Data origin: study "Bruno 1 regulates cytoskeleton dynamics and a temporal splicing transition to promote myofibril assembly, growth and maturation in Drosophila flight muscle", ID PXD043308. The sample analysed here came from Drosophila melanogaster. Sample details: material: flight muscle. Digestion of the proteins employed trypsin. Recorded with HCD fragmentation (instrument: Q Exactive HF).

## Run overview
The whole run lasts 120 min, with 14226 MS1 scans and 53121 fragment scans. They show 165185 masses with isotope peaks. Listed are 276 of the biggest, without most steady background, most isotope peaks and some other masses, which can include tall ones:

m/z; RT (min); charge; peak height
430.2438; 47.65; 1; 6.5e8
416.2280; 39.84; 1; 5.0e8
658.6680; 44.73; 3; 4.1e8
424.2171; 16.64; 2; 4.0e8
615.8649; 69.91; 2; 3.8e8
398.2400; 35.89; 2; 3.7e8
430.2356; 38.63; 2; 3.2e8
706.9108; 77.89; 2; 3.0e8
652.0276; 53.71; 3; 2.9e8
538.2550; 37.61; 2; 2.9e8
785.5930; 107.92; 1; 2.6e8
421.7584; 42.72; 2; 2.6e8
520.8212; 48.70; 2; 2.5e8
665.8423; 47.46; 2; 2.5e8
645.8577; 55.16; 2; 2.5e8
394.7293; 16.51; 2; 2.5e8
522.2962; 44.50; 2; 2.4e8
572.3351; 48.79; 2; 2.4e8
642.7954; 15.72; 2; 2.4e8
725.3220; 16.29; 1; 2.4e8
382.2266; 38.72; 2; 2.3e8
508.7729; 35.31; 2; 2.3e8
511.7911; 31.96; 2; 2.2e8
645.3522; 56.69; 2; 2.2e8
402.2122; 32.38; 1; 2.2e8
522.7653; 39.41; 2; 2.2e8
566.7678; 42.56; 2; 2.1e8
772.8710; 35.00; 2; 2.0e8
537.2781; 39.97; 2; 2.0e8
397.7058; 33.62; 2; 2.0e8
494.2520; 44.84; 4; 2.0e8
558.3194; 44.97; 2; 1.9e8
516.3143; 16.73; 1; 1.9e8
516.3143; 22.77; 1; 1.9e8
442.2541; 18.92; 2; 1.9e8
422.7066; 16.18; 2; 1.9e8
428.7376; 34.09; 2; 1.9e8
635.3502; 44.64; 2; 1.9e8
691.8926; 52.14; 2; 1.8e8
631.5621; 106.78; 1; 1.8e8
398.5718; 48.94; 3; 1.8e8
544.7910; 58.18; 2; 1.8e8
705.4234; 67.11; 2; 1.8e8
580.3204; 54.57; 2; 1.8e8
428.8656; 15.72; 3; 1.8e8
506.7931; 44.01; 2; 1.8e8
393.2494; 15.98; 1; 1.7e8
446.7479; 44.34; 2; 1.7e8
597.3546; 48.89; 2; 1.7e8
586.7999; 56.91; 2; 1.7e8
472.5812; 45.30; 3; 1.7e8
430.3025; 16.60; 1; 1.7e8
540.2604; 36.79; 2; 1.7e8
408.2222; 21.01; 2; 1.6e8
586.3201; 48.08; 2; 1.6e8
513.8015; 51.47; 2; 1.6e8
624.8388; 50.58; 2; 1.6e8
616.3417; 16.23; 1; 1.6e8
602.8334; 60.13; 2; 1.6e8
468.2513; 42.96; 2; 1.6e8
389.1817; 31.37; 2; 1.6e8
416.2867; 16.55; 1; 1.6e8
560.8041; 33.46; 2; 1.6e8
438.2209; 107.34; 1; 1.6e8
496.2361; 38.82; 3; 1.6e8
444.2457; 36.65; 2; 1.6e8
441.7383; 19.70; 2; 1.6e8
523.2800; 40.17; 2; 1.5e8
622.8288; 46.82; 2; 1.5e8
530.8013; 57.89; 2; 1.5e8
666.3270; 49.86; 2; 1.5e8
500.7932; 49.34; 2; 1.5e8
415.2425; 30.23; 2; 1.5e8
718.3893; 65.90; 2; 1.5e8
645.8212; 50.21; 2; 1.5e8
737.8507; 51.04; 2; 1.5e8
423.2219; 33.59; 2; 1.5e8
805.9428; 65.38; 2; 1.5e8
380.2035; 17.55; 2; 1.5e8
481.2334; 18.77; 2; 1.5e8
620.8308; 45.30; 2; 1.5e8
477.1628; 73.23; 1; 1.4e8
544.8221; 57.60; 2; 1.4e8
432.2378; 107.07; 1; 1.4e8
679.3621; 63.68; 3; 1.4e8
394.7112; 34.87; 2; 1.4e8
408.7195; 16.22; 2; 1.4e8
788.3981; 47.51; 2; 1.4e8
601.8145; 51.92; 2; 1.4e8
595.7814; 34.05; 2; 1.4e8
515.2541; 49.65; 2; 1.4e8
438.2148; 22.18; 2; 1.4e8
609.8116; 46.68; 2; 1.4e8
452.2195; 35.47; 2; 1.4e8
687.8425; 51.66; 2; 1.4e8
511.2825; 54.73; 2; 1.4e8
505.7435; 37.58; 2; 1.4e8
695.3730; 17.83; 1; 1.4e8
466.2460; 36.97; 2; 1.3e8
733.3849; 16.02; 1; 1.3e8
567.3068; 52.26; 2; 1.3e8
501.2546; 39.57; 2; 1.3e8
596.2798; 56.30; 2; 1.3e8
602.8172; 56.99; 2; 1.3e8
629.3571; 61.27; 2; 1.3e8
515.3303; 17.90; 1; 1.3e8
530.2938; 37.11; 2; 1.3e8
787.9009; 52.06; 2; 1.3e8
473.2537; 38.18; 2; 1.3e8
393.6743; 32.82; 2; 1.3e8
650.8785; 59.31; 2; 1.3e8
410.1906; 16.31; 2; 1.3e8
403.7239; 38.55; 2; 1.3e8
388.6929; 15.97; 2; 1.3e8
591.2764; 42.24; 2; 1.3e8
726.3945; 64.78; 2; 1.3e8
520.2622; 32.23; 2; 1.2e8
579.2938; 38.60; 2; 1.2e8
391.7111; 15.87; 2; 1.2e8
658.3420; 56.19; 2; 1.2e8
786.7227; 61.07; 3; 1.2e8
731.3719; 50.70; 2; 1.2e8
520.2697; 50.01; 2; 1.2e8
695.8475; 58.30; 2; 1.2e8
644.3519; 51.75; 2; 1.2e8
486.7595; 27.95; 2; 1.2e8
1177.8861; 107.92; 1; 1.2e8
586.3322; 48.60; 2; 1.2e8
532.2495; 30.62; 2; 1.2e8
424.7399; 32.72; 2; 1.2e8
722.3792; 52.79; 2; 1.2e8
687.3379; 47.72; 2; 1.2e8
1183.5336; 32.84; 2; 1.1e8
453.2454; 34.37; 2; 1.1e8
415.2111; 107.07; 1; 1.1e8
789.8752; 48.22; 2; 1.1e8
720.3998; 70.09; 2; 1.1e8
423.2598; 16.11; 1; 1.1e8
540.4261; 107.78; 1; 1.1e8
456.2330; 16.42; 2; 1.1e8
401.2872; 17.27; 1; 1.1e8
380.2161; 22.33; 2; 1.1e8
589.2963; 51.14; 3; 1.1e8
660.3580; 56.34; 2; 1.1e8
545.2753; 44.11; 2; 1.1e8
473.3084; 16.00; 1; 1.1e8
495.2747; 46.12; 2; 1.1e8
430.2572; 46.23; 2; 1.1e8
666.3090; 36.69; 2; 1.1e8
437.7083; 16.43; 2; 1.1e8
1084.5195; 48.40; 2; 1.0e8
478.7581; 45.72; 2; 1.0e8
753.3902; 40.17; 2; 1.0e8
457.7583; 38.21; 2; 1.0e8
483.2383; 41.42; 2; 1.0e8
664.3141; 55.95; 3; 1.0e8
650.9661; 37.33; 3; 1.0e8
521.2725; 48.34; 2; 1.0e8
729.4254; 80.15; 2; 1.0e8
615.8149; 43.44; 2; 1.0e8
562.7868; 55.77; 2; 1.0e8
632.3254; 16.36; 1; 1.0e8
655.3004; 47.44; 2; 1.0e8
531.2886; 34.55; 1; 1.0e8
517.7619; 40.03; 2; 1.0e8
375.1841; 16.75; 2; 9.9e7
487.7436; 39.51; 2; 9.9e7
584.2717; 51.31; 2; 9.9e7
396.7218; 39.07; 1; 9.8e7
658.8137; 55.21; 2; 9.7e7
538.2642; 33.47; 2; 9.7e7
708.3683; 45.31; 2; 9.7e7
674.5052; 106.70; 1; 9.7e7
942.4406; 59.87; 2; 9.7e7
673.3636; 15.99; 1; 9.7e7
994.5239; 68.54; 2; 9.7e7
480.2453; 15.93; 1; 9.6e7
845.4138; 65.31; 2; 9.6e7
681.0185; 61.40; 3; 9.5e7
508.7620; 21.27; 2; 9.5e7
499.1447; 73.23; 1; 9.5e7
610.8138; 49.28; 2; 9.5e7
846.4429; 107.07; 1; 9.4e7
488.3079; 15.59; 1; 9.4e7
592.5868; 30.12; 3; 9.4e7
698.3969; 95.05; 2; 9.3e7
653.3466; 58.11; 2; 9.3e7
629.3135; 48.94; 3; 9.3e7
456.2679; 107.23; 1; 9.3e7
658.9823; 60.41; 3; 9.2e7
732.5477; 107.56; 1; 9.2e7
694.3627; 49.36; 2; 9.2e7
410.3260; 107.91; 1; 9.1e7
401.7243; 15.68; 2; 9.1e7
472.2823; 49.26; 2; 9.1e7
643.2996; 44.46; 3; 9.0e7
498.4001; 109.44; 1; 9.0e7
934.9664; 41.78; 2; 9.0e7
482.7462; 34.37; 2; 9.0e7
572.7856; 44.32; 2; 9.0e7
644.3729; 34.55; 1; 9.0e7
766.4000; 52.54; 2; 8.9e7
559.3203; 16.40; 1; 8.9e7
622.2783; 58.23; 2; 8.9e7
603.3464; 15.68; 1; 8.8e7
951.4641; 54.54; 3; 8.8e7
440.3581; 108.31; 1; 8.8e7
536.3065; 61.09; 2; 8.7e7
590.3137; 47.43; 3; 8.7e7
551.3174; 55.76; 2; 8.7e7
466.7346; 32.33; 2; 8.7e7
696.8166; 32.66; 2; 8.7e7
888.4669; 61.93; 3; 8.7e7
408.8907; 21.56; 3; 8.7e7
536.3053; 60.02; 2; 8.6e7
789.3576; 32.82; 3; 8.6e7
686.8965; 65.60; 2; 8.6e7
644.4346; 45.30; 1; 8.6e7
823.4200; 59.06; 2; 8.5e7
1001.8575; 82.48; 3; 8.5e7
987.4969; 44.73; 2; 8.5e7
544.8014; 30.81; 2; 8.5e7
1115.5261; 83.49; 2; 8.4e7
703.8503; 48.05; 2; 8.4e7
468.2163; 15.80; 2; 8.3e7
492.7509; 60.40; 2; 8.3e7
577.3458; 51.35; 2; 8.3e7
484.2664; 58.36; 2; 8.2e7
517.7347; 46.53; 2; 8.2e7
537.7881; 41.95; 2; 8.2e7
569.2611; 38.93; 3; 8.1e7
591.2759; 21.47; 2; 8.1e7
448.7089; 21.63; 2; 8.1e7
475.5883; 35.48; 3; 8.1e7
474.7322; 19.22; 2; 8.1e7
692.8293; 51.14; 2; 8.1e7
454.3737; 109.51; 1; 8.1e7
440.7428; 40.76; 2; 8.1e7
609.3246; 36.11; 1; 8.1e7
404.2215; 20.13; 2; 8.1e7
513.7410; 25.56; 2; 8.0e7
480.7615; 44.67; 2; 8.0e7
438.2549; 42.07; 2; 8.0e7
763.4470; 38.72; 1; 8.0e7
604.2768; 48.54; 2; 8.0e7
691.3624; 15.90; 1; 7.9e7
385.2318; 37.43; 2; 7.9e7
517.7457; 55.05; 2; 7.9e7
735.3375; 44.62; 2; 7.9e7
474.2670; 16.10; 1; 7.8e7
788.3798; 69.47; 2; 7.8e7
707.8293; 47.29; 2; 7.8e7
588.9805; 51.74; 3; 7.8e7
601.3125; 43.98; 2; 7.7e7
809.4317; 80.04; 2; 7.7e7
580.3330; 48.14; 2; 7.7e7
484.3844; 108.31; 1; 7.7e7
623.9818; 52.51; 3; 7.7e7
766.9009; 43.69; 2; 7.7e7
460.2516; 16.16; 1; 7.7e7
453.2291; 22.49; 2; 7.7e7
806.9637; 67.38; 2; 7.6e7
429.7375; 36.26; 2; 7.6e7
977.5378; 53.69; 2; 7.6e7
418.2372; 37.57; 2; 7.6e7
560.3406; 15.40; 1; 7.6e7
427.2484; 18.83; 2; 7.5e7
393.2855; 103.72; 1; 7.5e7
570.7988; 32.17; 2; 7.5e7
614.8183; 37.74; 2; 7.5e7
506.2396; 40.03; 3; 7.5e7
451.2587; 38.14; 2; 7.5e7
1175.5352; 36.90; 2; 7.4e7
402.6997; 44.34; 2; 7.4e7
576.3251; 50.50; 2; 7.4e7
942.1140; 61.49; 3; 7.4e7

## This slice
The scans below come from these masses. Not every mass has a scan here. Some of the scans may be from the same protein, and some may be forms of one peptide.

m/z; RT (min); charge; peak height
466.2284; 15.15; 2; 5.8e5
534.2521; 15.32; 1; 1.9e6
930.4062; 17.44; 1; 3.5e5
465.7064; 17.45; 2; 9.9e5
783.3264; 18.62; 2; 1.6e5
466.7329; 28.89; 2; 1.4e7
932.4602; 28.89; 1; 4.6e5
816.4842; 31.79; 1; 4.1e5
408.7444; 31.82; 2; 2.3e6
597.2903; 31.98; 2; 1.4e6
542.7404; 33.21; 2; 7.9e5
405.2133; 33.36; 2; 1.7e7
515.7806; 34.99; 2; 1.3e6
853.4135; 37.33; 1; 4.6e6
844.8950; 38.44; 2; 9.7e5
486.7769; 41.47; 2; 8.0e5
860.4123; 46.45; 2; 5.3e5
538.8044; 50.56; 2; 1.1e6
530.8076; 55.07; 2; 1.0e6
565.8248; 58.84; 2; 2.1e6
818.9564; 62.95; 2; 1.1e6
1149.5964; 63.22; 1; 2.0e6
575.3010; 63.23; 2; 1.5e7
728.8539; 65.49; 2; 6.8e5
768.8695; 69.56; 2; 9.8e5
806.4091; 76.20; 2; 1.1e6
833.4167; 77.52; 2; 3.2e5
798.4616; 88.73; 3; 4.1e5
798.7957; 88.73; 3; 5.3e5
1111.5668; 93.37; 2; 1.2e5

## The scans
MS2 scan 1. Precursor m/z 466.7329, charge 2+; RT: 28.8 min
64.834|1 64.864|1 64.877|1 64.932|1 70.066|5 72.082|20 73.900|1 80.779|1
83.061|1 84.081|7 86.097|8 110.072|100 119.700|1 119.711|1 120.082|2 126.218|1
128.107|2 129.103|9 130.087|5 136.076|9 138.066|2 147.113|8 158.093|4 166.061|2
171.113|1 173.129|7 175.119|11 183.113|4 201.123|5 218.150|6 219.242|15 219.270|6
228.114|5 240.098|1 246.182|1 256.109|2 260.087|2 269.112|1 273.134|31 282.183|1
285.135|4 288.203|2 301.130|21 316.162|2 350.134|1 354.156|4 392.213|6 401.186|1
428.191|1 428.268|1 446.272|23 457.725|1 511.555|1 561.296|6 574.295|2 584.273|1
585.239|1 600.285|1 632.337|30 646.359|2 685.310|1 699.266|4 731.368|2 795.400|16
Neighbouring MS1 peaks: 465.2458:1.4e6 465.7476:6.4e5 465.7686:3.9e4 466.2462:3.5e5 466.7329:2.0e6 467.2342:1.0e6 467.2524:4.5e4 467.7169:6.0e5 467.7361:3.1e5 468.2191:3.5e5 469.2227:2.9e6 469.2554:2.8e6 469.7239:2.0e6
Best candidate: HYADLSAR
Confidence: 0.99
Ions assigned:
* 110.072 = Imm-H
* 273.134 = a2
* 632.337 = y6
* 446.272 = y4
* 301.130 = b2
* 795.400 = y7
* 175.119 = y1
* 136.076 = Imm-Y
* 86.097 = Imm-L/I
* 173.129 = internal LS-CO
* 561.296 = y5
* 201.123 = internal LS
* 183.113 = internal LS-H2O
* 158.093 = y1-NH3
* 354.156 = b3-H2O
* 316.162 = y3-NH3
* 350.134 = internal YAD
* 457.725 = parent-H2O++

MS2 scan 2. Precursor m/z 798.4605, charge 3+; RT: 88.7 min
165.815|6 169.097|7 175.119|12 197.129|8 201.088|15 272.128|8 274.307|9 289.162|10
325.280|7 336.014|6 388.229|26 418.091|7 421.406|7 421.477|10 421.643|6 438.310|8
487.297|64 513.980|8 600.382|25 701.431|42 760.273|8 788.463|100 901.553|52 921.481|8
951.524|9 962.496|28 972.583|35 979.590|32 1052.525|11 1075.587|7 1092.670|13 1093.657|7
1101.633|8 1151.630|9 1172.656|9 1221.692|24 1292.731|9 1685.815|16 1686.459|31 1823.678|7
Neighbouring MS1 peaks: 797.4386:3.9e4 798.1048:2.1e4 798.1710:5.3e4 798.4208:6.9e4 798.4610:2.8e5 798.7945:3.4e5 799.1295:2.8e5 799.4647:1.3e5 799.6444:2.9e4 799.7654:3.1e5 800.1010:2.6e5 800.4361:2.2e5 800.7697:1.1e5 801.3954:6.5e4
Best candidate: KPLVIIAEDLEAEALSTLVVNR
Confidence: 0.99
Ions assigned:
* 788.463 = y7
* 487.297 = y4
* 901.553 = y8
* 701.431 = y6
* 972.583 = y9
* 979.590 = b9
* 388.229 = y3
* 600.382 = y5
* 1221.692 = b11
* 201.088 = internal AE
* 1092.670 = b10
* 175.119 = y1
* 289.162 = y2
* 1172.656 = y11
* 1292.731 = b12
* 438.310 = b4
* 1101.633 = y10
* 1075.587 = y20-H2O++

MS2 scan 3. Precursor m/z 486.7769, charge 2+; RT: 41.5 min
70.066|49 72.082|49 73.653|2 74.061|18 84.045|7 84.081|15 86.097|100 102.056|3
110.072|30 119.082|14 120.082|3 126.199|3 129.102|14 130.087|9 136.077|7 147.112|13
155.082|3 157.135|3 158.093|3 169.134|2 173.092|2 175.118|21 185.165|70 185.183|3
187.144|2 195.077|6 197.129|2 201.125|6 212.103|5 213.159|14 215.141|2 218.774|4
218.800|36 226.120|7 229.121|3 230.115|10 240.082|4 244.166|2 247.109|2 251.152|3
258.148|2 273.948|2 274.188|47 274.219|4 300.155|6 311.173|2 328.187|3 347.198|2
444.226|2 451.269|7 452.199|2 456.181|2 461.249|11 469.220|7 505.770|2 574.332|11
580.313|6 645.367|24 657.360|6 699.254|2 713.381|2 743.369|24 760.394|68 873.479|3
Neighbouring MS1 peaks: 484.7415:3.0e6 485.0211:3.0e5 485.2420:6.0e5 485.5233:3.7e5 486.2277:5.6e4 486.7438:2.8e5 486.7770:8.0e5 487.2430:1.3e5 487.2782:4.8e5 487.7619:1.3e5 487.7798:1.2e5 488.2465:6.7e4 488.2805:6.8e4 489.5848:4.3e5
Best candidate: VIDALNATR
Confidence: 0.99
Ions assigned:
* 86.097 = Imm-L/I
* 185.165 = a2
* 760.394 = y7
* 72.082 = Imm-V
* 645.367 = y6
* 743.369 = y7-NH3
* 175.118 = y1
* 74.061 = Imm-T
* 213.159 = b2
* 574.332 = y5
* 461.249 = y4
* 300.155 = internal IDA
* 155.082 = internal AT-H2O
* 328.187 = b3
* 873.479 = y8
* 158.093 = y1-NH3
* 173.092 = internal AT

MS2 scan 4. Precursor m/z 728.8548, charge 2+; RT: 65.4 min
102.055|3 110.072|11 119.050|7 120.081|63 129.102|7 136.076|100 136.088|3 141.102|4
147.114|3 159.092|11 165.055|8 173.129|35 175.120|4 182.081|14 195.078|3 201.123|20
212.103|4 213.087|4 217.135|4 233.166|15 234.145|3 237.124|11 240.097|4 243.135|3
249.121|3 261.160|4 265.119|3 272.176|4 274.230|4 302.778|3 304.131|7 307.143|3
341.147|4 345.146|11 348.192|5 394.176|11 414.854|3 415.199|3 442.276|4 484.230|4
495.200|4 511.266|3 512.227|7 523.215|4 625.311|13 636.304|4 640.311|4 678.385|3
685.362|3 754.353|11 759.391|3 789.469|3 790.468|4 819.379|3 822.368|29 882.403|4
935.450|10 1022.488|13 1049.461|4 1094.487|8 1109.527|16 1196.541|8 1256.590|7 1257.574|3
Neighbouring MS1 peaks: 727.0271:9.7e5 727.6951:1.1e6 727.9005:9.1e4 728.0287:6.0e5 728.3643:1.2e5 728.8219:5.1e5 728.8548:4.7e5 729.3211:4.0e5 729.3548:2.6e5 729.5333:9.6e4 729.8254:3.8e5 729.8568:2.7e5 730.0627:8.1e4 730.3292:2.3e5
Best candidate: SLFSSIGELESC[+57.0215]K
Confidence: 0.99
Ions assigned:
* 120.081 = Imm-F
* 173.129 = a2
* 822.368 = y7
* 201.123 = b2
* 1109.527 = y10
* 1022.488 = y9
* 394.176 = y3
* 935.450 = y8
* 129.102 = y1-H2O
* 1256.590 = y11
* 348.192 = b3
* 636.304 = y5
* 523.215 = y4
* 102.055 = Imm-E
* 307.143 = y2
* 147.114 = y1

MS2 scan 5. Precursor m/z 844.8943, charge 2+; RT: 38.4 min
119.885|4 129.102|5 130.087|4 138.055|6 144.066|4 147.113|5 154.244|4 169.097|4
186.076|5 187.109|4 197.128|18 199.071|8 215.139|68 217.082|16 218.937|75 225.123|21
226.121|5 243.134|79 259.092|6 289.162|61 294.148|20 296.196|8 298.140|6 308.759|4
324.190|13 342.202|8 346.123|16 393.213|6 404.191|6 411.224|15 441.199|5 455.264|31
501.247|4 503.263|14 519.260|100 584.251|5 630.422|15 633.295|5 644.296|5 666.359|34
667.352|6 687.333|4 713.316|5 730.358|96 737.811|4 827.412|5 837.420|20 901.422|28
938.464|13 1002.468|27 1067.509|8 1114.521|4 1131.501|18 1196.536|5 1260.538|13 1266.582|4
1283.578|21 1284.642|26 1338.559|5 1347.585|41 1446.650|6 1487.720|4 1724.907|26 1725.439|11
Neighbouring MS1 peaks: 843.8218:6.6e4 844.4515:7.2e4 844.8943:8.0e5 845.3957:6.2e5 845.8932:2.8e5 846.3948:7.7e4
Best candidate: ELVSEETGNPNPQM[+15.9949]K
Confidence: 0.99
Ions assigned:
* 519.260 = y4
* 730.358 = y6
* 243.134 = b2
* 215.139 = a2
* 1347.585 = y12
* 666.359 = y6-CH4SO
* 455.264 = y4-CH4SO
* 901.422 = y8
* 1002.468 = y9
* 225.123 = b2-H2O
* 837.420 = y8-CH4SO
* 294.148 = y2
* 1131.501 = y10
* 346.123 = internal SEE
* 217.082 = internal SE
* 411.224 = b4-H2O
* 938.464 = y9-CH4SO
* 324.190 = b3-H2O
* 199.071 = internal SE-H2O
* 342.202 = b3
* 1067.509 = y10-CH4SO
* 1446.650 = y13
* 259.092 = internal EE
* 147.113 = y1
* 129.102 = y1-H2O
* 226.121 = internal PQ
* 584.251 = internal PNPQM[+15.9949]
* 501.247 = y4-H2O
* 130.087 = y1-NH3
* 169.097 = internal VS-H2O
* 187.109 = internal VS

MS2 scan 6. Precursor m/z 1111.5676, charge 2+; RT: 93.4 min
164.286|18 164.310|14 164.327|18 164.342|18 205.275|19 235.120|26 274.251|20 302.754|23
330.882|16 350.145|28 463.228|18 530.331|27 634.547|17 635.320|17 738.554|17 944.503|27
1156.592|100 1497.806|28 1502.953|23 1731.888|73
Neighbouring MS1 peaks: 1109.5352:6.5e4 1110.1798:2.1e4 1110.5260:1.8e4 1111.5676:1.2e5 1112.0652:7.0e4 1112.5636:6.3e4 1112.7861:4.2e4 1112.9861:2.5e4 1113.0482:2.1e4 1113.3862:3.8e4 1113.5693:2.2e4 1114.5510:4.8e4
Best candidate: [+42.0106]-SDFVPHDLIPDLWDEILR
Confidence: 0.70
Ions assigned:
* 1156.592 = y9
* 1731.888 = y14
* 350.145 = internal PHD
* 1497.806 = y12
* 530.331 = y4
* 944.503 = y7
* 463.228 = internal PHDL

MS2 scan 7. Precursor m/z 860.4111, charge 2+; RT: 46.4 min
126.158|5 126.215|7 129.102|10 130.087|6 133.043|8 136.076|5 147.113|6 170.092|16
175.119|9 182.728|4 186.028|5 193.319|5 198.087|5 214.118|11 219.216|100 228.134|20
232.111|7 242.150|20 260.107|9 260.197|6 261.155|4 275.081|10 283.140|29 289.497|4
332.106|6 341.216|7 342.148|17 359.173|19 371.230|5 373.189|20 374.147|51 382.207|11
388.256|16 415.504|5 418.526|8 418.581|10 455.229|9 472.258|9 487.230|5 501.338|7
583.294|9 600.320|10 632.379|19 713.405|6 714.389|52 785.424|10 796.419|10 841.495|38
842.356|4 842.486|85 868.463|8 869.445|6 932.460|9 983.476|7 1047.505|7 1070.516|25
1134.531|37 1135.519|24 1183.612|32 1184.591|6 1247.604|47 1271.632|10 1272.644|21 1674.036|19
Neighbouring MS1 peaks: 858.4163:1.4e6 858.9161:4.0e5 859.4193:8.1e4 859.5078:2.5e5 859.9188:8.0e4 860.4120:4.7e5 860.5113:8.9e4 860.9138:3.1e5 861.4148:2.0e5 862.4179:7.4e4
Best candidate: VNC[+57.0215]VLSDM[+15.9949]APNATGVR
Confidence: 0.99
Ions assigned:
* 714.389 = y7
* 374.147 = b3
* 1247.604 = y12
* 1183.612 = y12-CH4SO
* 283.140 = internal APN
* 1070.516 = y11-CH4SO
* 373.189 = internal C[+57.0215]VL
* 214.118 = b2
* 785.424 = y8
* 175.119 = y1
* 932.460 = y9
* 133.043 = Imm-C(cam)
* 868.463 = y9-CH4SO
* 487.230 = internal NC[+57.0215]VL

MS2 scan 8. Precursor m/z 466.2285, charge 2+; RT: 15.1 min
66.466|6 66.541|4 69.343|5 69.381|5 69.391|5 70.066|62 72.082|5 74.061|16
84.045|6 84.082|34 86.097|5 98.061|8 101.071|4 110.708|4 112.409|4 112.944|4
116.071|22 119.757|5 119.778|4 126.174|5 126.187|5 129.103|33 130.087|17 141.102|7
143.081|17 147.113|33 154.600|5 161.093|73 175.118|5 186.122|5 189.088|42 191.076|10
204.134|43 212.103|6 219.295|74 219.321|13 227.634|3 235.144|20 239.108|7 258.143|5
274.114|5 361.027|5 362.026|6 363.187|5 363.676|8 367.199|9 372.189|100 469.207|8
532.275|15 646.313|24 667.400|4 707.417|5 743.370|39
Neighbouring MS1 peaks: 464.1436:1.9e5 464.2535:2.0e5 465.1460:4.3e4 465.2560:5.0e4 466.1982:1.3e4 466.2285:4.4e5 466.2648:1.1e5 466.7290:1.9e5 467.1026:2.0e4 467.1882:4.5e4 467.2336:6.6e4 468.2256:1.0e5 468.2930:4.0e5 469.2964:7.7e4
Best candidate: TSPNEQQK
Confidence: 0.70
Ions assigned:
* 372.189 = y6++
* 161.093 = a2
* 70.066 = Imm-P
* 189.088 = b2
* 743.370 = y6
* 84.082 = Imm-K-NH3
* 147.113 = y1
* 129.103 = y1-H2O
* 646.313 = y5
* 130.087 = y1-NH3
* 74.061 = a1
* 532.275 = y4
* 469.207 = internal PNEQ
* 363.676 = y6-NH3++
* 212.103 = internal PN
* 84.045 = Imm-E-H2O
* 363.187 = y6-H2O++
* 258.143 = a3
* 101.071 = Imm-Q

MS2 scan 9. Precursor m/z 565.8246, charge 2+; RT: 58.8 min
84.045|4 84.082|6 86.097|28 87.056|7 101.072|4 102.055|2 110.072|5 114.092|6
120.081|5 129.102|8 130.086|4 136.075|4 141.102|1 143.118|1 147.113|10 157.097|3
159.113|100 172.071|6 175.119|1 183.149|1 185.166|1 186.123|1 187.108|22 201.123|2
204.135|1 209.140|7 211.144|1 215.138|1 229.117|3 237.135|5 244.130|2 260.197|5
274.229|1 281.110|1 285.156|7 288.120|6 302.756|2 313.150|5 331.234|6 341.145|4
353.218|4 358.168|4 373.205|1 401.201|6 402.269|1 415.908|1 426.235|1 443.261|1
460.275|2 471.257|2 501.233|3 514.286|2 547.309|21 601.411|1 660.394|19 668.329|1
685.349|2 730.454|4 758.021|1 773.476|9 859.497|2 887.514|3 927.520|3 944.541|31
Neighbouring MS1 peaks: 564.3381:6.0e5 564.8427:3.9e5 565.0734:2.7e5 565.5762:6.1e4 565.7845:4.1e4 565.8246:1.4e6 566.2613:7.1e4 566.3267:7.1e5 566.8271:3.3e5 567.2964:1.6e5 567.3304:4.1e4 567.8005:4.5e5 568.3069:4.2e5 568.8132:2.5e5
Best candidate: SVGNLISEAIK
Confidence: 0.99
Ions assigned:
* 159.113 = a2
* 944.541 = y9
* 86.097 = Imm-L/I
* 187.108 = b2
* 547.309 = y5
* 660.394 = y6
* 147.113 = y1
* 773.476 = y7
* 129.102 = y1-H2O
* 285.156 = internal GNL
* 87.056 = Imm-N
* 84.082 = Imm-K-NH3
* 172.071 = internal GN
* 401.201 = internal ISEA
* 288.120 = internal SEA
* 331.234 = y3
* 260.197 = y2
* 130.086 = y1-NH3
* 341.145 = b4-NH3
* 358.168 = b4
* 84.045 = Imm-E-H2O
* 887.514 = y8
* 927.520 = y9-NH3
* 157.097 = internal VG
* 460.275 = y4
* 471.257 = b5
* 244.130 = b3
* 201.123 = internal IS
* 102.055 = Imm-E
* 443.261 = a5

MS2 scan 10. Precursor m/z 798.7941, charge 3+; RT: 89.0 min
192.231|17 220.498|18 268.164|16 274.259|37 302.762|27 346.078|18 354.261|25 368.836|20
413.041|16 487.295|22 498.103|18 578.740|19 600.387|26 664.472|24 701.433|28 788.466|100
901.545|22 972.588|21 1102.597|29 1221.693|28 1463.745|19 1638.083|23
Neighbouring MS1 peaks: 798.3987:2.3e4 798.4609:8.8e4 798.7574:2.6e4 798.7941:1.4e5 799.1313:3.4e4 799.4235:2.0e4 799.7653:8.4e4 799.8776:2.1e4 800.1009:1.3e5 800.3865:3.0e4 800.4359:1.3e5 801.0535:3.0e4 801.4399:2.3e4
Best candidate: KPLVIIAEDLEAEALSTLVVNR at M+1
Confidence: 0.90
Ions assigned:
* 788.466 = y7
* 701.433 = y6
* 1221.693 = b11
* 600.387 = y5
* 664.472 = b6
* 901.545 = y8
* 487.295 = y4
* 972.588 = y9

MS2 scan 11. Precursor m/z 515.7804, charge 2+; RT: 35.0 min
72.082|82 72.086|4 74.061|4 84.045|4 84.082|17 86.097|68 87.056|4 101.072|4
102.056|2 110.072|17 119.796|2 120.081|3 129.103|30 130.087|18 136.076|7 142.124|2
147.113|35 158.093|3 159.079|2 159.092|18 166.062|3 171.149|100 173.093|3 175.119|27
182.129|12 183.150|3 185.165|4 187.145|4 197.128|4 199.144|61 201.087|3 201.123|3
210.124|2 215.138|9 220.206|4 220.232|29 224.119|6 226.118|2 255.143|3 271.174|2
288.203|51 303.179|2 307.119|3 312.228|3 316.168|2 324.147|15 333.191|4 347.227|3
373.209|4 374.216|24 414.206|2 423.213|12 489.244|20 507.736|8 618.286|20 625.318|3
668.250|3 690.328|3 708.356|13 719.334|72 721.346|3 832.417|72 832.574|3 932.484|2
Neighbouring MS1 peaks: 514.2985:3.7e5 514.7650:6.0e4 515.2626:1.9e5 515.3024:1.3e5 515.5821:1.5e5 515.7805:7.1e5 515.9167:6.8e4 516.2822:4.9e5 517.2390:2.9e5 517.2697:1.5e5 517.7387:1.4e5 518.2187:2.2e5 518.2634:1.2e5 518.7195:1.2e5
Best candidate: VVITEDAQR
Confidence: 0.99
Ions assigned:
* 171.149 = a2
* 72.082 = Imm-V
* 832.417 = y7
* 719.334 = y6
* 86.097 = Imm-L/I
* 199.144 = b2
* 175.119 = y1
* 374.216 = y3
* 618.286 = y5
* 489.244 = y4
* 215.138 = internal IT
* 84.045 = Imm-E-H2O
* 101.072 = Imm-Q
* 197.128 = internal IT-H2O
* 74.061 = Imm-T
* 187.145 = internal IT-CO
* 312.228 = b3
* 158.093 = y1-NH3
* 303.179 = y2
* 102.056 = Imm-E

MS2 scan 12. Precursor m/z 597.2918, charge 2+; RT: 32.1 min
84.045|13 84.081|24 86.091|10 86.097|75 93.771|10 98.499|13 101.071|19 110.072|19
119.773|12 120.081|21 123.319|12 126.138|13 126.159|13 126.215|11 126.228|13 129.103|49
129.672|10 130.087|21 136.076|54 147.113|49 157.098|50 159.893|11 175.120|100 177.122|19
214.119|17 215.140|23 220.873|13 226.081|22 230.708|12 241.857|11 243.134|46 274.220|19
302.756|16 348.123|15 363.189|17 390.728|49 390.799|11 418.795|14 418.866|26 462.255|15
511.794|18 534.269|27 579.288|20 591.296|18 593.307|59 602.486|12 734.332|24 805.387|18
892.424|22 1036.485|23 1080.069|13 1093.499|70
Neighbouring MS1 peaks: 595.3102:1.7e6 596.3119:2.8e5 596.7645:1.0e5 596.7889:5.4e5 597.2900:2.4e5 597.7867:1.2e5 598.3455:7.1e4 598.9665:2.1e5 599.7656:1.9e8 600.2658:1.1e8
Best candidate: VGGSSDVEVSEK at M+1
Confidence: 0.99
Ions assigned:
* 1093.499 = y11
* 157.098 = b2
* 129.103 = a2
* 147.113 = y1
* 84.081 = Imm-K-NH3
* 1036.485 = y10
* 892.424 = y8
* 130.087 = y1-NH3
* 591.296 = y5
* 805.387 = y7
* 363.189 = y3
* 214.119 = b3
* 462.255 = y4
* 84.045 = Imm-E-H2O

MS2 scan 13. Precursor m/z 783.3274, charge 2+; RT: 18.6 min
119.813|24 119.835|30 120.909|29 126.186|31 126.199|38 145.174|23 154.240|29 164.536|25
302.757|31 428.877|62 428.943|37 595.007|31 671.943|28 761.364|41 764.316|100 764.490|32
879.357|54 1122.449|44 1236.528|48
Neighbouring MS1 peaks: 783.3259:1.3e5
Best candidate: NGSANGSVDGSNDESR
Confidence: 0.90
Ions assigned:
* 764.316 = y7
* 879.357 = y8
* 1236.528 = y12
* 1122.449 = y11

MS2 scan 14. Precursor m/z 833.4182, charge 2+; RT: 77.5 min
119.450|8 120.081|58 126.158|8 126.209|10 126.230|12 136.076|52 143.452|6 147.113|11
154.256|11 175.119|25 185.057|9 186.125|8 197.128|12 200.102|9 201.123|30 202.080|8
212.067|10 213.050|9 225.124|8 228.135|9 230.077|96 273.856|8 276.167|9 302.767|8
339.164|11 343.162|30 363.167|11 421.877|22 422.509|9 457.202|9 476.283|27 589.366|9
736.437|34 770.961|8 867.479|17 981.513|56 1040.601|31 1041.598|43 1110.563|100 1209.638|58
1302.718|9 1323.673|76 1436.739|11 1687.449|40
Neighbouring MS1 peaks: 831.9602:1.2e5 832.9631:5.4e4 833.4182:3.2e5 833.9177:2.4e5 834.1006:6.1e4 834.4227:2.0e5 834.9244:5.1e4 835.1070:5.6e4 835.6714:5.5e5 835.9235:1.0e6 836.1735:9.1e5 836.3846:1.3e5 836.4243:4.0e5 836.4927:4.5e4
Best candidate: DNINVENMFLSITR
Confidence: 0.99
Ions assigned:
* 1110.563 = y9
* 230.077 = b2
* 1323.673 = y11
* 120.081 = Imm-F
* 1209.638 = y10
* 981.513 = y8
* 736.437 = y6
* 343.162 = b3
* 201.123 = internal LS
* 476.283 = y4
* 175.119 = y1
* 867.479 = y7
* 212.067 = b2-H2O
* 228.135 = internal NI
* 457.202 = b4
* 589.366 = y5
* 213.050 = b2-NH3
* 276.167 = y2
* 202.080 = a2

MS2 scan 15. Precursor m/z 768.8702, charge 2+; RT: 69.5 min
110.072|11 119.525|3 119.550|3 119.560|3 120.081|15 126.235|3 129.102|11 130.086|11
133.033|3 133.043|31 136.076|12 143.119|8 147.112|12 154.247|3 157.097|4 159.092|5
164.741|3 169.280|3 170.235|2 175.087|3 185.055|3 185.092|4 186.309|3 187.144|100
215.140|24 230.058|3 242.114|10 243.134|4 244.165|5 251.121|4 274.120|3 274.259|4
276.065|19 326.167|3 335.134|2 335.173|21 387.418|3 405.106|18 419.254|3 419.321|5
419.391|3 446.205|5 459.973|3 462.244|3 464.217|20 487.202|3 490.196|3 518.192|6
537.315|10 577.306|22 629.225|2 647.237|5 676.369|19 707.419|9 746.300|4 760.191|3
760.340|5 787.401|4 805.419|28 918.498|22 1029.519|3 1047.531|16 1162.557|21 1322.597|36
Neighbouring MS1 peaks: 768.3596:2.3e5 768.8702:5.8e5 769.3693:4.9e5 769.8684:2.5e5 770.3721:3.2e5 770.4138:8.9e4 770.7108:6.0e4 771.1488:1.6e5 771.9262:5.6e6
Best candidate: TLC[+57.0215]DELEVIEGMK
Confidence: 0.99
Ions assigned:
* 187.144 = a2
* 1322.597 = y11
* 133.043 = Imm-C(cam)
* 805.419 = y7
* 215.140 = b2
* 577.306 = y5
* 918.498 = y8
* 335.173 = y3
* 1162.557 = y10
* 464.217 = y4
* 676.369 = y6
* 276.065 = internal C[+57.0215]D
* 405.106 = internal C[+57.0215]DE
* 1047.531 = y9
* 147.112 = y1
* 130.086 = y1-NH3
* 129.102 = y1-H2O
* 518.192 = internal LC[+57.0215]DE
* 446.205 = y4-H2O
* 760.340 = parent-NH3++
* 787.401 = y7-H2O
* 243.134 = internal EL
* 274.120 = internal LC[+57.0215]
* 1029.519 = y9-H2O
* 490.196 = b4
* 487.202 = internal DELE

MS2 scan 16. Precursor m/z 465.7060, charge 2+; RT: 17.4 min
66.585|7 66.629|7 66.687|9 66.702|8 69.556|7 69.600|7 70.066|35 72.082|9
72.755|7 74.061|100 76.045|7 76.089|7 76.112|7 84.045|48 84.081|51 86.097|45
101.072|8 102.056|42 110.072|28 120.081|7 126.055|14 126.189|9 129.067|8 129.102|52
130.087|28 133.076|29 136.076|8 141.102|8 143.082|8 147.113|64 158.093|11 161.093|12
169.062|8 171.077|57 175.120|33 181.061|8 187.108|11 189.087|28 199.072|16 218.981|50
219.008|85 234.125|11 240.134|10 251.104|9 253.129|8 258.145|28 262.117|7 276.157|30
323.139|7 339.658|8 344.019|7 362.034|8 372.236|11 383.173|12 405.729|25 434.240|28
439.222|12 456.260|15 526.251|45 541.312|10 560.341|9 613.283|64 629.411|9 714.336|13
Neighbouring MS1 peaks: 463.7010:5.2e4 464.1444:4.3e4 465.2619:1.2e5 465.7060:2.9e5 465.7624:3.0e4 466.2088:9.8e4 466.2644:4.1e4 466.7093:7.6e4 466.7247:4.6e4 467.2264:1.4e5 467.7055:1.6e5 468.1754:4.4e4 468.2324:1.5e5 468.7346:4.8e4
Best candidate: ESTSSYEK
Confidence: 0.99
Ions assigned:
* 74.061 = Imm-T
* 613.283 = y5
* 147.113 = y1
* 129.102 = y1-H2O
* 84.081 = Imm-K-NH3
* 84.045 = Imm-E-H2O
* 526.251 = y4
* 102.056 = a1
* 276.157 = y2
* 258.145 = y2-H2O
* 189.087 = a2
* 130.087 = y1-NH3
* 199.072 = b2-H2O
* 714.336 = y6
* 439.222 = y3
* 136.076 = Imm-Y

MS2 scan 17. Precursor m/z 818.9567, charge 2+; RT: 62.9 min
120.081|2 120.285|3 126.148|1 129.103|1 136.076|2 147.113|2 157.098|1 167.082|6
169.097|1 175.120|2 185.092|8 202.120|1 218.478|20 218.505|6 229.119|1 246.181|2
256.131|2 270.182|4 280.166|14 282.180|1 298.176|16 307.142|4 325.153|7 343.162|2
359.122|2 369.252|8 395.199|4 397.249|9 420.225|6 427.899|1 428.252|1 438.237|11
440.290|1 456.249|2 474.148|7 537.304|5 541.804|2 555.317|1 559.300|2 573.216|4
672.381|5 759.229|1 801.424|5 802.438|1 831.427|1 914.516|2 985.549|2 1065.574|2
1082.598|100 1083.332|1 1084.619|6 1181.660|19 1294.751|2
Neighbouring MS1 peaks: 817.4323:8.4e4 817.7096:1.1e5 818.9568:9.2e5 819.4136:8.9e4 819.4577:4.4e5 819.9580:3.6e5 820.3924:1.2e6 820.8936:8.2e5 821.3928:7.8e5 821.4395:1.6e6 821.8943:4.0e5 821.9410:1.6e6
Best candidate: SAPSIVPALELANAQR
Confidence: 0.98
Ions assigned:
* 1082.598 = y10
* 1181.660 = y11
* 298.176 = internal PSI
* 280.166 = internal PSI-H2O
* 438.237 = b5-H2O
* 397.249 = internal PSIV
* 185.092 = internal PS
* 325.153 = b4-H2O
* 167.082 = internal PS-H2O
* 672.381 = y6
* 801.424 = y7
* 537.304 = b6-H2O
* 175.120 = y1
* 456.249 = b5
* 559.300 = y5
* 541.804 = y10++
* 985.549 = y9
* 914.516 = y8
* 1065.574 = y10-NH3
* 1294.751 = y12
* 256.131 = b3
* 343.162 = b4
* 157.098 = internal PS-CO
* 169.097 = internal AP
* 555.317 = b6
* 428.252 = a5
* 282.180 = internal PAL

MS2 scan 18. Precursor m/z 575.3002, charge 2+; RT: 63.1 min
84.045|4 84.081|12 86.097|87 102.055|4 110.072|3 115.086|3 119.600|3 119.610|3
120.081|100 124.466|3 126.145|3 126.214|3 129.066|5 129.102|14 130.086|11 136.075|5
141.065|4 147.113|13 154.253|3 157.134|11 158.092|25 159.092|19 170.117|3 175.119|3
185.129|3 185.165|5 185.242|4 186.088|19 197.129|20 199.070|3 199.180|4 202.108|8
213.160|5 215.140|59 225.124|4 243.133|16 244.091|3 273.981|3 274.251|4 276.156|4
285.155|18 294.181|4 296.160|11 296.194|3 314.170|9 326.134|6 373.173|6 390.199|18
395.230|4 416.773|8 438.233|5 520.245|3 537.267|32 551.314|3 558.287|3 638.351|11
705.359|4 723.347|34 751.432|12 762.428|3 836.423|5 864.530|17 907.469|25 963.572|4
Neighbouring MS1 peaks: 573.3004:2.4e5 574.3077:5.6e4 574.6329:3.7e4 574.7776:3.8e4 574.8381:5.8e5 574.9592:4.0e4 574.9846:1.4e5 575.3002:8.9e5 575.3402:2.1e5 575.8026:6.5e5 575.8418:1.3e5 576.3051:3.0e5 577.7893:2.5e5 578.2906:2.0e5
Best candidate: EIALWFNEK
Confidence: 0.99
Ions assigned:
* 120.081 = Imm-F
* 86.097 = Imm-L/I
* 215.140 = a2
* 723.347 = y5
* 537.267 = y4
* 907.469 = y7
* 159.092 = Imm-W
* 390.199 = y3
* 243.133 = b2
* 129.102 = y1-H2O
* 147.113 = y1
* 84.081 = Imm-K-NH3
* 130.086 = y1-NH3
* 157.134 = internal IA-CO
* 296.160 = b3-H2O
* 314.170 = b3
* 373.173 = y3-NH3
* 836.423 = y6
* 225.124 = b2-H2O
* 102.055 = a1
* 84.045 = Imm-E-H2O
* 276.156 = y2
* 520.245 = y4-NH3
* 185.129 = internal IA
* 244.091 = internal NE
Looks chimeric with: NAVLLSIGSFK (2+, m/z 574.84): b2 186.088, b3 285.155, y2 294.181, y4 438.233, y6 638.351, y7 751.432

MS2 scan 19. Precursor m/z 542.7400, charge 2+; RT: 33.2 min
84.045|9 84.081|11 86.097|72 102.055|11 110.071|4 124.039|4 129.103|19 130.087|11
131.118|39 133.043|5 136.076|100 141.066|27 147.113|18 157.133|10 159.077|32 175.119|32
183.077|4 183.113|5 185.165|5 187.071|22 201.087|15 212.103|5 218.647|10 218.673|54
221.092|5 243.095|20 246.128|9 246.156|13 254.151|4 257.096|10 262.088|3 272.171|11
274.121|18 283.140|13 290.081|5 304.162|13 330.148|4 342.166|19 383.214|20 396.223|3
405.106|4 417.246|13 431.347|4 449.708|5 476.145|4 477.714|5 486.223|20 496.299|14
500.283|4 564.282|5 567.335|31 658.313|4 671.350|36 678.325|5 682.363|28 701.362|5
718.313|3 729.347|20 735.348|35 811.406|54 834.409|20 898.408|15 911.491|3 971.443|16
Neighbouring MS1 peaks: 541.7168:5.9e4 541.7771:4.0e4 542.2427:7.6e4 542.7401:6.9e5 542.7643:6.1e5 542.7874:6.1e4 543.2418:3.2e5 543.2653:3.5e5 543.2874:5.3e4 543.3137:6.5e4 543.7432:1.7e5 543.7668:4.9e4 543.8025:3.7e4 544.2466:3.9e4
Best candidate: GEYGNM[+15.9949]IER
Confidence: 0.99
Ions assigned:
* 136.076 = Imm-Y
* 86.097 = Imm-L/I
* 671.350 = y6-CH4SO
* 735.348 = y6
* 175.119 = y1
* 159.077 = a2
* 187.071 = b2
* 834.409 = y7-CH4SO
* 898.408 = y7
* 417.246 = y3
* 304.162 = y2
* 102.055 = Imm-E
* 84.045 = Imm-E-H2O
* 449.708 = y7++
* 564.282 = y4
* 678.325 = y5
* 500.283 = y4-CH4SO
* 718.313 = y6-NH3
Looks chimeric with: LC[+57.0215]EDAIHAR (2+, m/z 542.76): y2 246.156, b2 274.121, y3 383.214, y4 496.299, y5 567.335, y6 682.363, y7 811.406, y8 971.443

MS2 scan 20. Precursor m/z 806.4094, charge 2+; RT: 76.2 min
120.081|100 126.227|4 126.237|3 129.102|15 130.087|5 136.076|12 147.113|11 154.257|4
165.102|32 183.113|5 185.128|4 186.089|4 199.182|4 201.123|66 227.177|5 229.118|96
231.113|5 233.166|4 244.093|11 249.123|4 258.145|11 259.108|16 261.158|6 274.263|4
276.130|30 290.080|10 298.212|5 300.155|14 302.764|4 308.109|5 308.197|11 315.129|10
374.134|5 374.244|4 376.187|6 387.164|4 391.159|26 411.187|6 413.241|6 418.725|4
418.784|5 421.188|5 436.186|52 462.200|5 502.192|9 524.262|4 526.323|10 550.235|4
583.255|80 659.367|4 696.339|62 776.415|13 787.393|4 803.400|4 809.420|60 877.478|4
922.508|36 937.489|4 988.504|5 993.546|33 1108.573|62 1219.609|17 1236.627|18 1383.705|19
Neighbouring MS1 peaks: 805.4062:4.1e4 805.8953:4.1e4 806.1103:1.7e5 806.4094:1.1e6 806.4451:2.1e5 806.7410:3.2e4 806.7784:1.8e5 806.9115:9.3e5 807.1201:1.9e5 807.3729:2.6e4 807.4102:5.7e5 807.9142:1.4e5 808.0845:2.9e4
Best candidate: VEFQDALLLFC[+57.0215]EK
Confidence: 0.99
Ions assigned:
* 120.081 = Imm-F
* 229.118 = b2
* 583.255 = y4
* 201.123 = a2
* 1108.573 = y9
* 696.339 = y5
* 809.420 = y6
* 436.186 = y3
* 922.508 = y7
* 993.546 = y8
* 391.159 = internal FQD
* 1383.705 = y11
* 1236.627 = y10
* 1219.609 = y10-NH3
* 129.102 = y1-H2O
* 300.155 = internal DAL
* 244.093 = internal QD
* 147.113 = y1
* 258.145 = y2-H2O
* 290.080 = internal C[+57.0215]E
* 315.129 = internal QDA
* 261.158 = internal LF
* 413.241 = internal DALL
* 376.187 = b3
* 227.177 = internal LL
* 130.087 = y1-NH3
* 298.212 = internal ALL
* 421.188 = internal LFC[+57.0215]
* 462.200 = internal FQDA
* 308.109 = internal FC[+57.0215]
* 550.235 = internal LFC[+57.0215]E
* 803.400 = b7
* 233.166 = internal LF-CO
* 374.244 = internal LLF
* 199.182 = internal LL-CO
* 185.128 = internal AL

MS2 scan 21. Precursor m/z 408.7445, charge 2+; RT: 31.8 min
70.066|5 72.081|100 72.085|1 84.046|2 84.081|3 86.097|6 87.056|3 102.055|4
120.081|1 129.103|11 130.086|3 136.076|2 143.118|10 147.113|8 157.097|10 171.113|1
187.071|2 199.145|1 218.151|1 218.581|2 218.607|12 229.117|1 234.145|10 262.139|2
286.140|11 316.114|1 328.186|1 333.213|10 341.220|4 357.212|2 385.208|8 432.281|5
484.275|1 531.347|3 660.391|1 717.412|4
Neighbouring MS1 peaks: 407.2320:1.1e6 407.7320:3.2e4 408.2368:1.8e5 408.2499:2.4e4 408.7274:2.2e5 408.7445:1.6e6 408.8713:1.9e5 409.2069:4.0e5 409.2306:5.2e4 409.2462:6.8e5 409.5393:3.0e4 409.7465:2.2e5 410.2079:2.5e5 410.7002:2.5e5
Best candidate: VGEVVVSK
Confidence: 0.99
Ions assigned:
* 72.081 = Imm-V
* 129.103 = a2
* 286.140 = b3
* 157.097 = b2
* 234.145 = y2
* 333.213 = y3
* 385.208 = b4
* 147.113 = y1
* 432.281 = y4
* 717.412 = y7
* 102.055 = Imm-E
* 84.081 = Imm-K-NH3
* 531.347 = y5
* 130.086 = y1-NH3
* 357.212 = a4
* 187.071 = internal GE
* 84.046 = Imm-E-H2O
* 660.391 = y6
* 328.186 = internal EVV
* 484.275 = b5
* 199.145 = internal VV
* 229.117 = internal EV

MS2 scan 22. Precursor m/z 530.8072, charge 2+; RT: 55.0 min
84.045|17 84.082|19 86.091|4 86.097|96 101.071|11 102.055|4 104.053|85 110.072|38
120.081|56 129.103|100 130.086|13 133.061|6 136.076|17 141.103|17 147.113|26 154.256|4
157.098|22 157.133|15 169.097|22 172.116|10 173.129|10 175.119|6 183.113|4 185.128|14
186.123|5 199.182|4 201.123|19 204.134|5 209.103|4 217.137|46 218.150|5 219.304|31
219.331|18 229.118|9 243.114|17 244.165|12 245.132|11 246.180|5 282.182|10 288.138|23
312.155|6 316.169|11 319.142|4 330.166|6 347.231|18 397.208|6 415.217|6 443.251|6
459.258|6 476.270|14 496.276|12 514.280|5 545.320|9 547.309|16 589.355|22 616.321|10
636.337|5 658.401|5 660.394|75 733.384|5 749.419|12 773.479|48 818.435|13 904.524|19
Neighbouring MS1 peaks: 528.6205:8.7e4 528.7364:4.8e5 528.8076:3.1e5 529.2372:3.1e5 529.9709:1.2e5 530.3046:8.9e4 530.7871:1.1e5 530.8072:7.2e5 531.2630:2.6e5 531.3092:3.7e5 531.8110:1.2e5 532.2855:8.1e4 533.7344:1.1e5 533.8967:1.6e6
Best candidate: GVMLAIETVK
Confidence: 0.99
Ions assigned:
* 129.103 = a2
* 86.097 = Imm-L/I
* 104.053 = Imm-M
* 660.394 = y6
* 773.479 = y7
* 217.137 = internal ML-CO
* 147.113 = y1
* 288.138 = b3
* 589.355 = y5
* 157.098 = b2
* 201.123 = internal TV
* 84.082 = Imm-K-NH3
* 904.524 = y8
* 347.231 = y3
* 84.045 = Imm-E-H2O
* 157.133 = internal LA-CO
* 476.270 = y4
* 185.128 = internal LA
* 130.086 = y1-NH3
* 316.169 = internal MLA
* 245.132 = internal ML
* 173.129 = internal TV-CO
* 312.155 = internal ETV-H2O
* 415.217 = internal AIET
* 330.166 = internal ETV
* 443.251 = internal IETV
* 246.180 = y2
* 183.113 = internal TV-H2O
* 102.055 = Imm-E

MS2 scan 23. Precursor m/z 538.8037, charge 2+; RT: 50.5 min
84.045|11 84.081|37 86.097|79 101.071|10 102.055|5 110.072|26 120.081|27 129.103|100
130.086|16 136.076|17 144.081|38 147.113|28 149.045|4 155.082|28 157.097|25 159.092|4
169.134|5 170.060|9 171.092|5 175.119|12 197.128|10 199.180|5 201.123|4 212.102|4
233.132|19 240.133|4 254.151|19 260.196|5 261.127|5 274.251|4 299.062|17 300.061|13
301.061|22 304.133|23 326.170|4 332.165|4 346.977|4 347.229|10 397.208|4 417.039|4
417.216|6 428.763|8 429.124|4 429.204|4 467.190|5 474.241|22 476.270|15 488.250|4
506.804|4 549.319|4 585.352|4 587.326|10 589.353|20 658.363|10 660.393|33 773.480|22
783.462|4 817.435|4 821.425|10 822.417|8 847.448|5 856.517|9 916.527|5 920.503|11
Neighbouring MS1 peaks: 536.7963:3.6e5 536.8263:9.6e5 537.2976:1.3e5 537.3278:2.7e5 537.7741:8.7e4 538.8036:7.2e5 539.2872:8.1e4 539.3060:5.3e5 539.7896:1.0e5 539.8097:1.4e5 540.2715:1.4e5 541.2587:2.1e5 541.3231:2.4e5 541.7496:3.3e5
Against scan 22, this peptide measures about 15.99 Da heavier. Shared peaks include that scan's b2, y1, y3, y4, y5, y6 and y7. Moved by the same mass: that scan's b3 to 304.133, y8 to 920.503.
Best candidate: GVM[+15.9949]LAIETVK
Confidence: 0.99
Ions assigned:
* 129.103 = a2
* 86.097 = Imm-L/I
* 84.081 = Imm-K-NH3
* 660.393 = y6
* 147.113 = y1
* 157.097 = b2
* 304.133 = b3
* 773.480 = y7
* 589.353 = y5
* 233.132 = internal M[+15.9949]L-CO
* 130.086 = y1-NH3
* 476.270 = y4
* 84.045 = Imm-E-H2O
* 920.503 = y8
* 347.229 = y3
* 856.517 = y8-CH4SO
* 417.216 = b4
* 102.055 = Imm-E
* 261.127 = internal M[+15.9949]L
* 201.123 = internal TV
* 332.165 = internal M[+15.9949]LA
* 488.250 = b5
* 240.133 = b3-CH4SO
* 506.804 = parent-CH4SO++

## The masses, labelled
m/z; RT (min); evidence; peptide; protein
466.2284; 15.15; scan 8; TSPNEQQK (uncertain); Rab35, if the peptide is right
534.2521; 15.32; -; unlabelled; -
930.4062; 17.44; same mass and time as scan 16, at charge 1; ESTSSYEK; Hsp60C
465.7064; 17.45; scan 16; ESTSSYEK; Hsp60C
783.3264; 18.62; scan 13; NGSANGSVDGSNDESR; fne
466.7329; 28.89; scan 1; HYADLSAR; awd
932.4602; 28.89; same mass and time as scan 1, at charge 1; HYADLSAR; awd
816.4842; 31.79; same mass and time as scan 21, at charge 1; VGEVVVSK; Hsp60C
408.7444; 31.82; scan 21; VGEVVVSK; Hsp60C
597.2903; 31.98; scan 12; VGGSSDVEVSEK at M+1; Hsp60C
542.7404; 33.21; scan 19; GEYGNM[+15.9949]IER; Hsp60C
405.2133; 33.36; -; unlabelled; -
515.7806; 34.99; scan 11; VVITEDAQR; Rab35
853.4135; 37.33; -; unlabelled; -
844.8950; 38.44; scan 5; ELVSEETGNPNPQM[+15.9949]K; mRpS34
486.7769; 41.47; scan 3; VIDALNATR; Hsp60C
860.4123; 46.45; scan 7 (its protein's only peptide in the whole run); VNC[+57.0215]VLSDM[+15.9949]APNATGVR; Mrm2 (rests on one peptide)
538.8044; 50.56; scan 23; GVM[+15.9949]LAIETVK; Hsp60C
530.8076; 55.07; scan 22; GVMLAIETVK; Hsp60C
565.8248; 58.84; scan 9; SVGNLISEAIK; Hsp60C
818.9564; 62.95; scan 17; SAPSIVPALELANAQR; Hsp60C
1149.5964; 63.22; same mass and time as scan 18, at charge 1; EIALWFNEK; awd
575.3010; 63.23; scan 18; EIALWFNEK; awd
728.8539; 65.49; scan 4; SLFSSIGELESC[+57.0215]K; fne
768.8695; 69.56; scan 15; TLC[+57.0215]DELEVIEGMK; Hsp60C
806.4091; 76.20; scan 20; VEFQDALLLFC[+57.0215]EK; Hsp60C
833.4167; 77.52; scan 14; DNINVENMFLSITR; Rab35
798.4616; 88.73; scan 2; KPLVIIAEDLEAEALSTLVVNR; Hsp60C
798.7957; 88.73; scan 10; KPLVIIAEDLEAEALSTLVVNR at M+1; Hsp60C
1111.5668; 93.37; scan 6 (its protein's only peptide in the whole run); [+42.0106]-SDFVPHDLIPDLWDEILR (uncertain); tamo, if the peptide is right (rests on one peptide)

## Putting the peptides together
- Scans 1 and 18: 2 peptides of Nucleoside diphosphate kinase (awd, P08879). These scans cover residues 52-59 and 130-138 of its 153 residues.
- Scans 2, 3, 9, 10, 12, 15, 16, 17, 19, 20, 21, 22 and 23: 11 peptides of 60 kDa heat shock protein homolog 2, mitochondrial (Hsp60C, Q9VMN5). These scans cover residues 143-152, 181-191, 206-218, 237-249, 253-290, 345-352, 380-387, 406-417, 421-429 and 508-516 of its 576 residues.
- Scans 4 and 13: 2 peptides of Found in neurons, isoform K (fne, A0ACD4DAU9). These scans cover residues 10-25 and 44-56 of its 371 residues.
- Scans 11 and 14: 2 peptides of LD21953p (Rab35, Q9W5X0). These scans cover residues 129-137 and 153-166 of its 201 residues. Scan 8 may belong here too.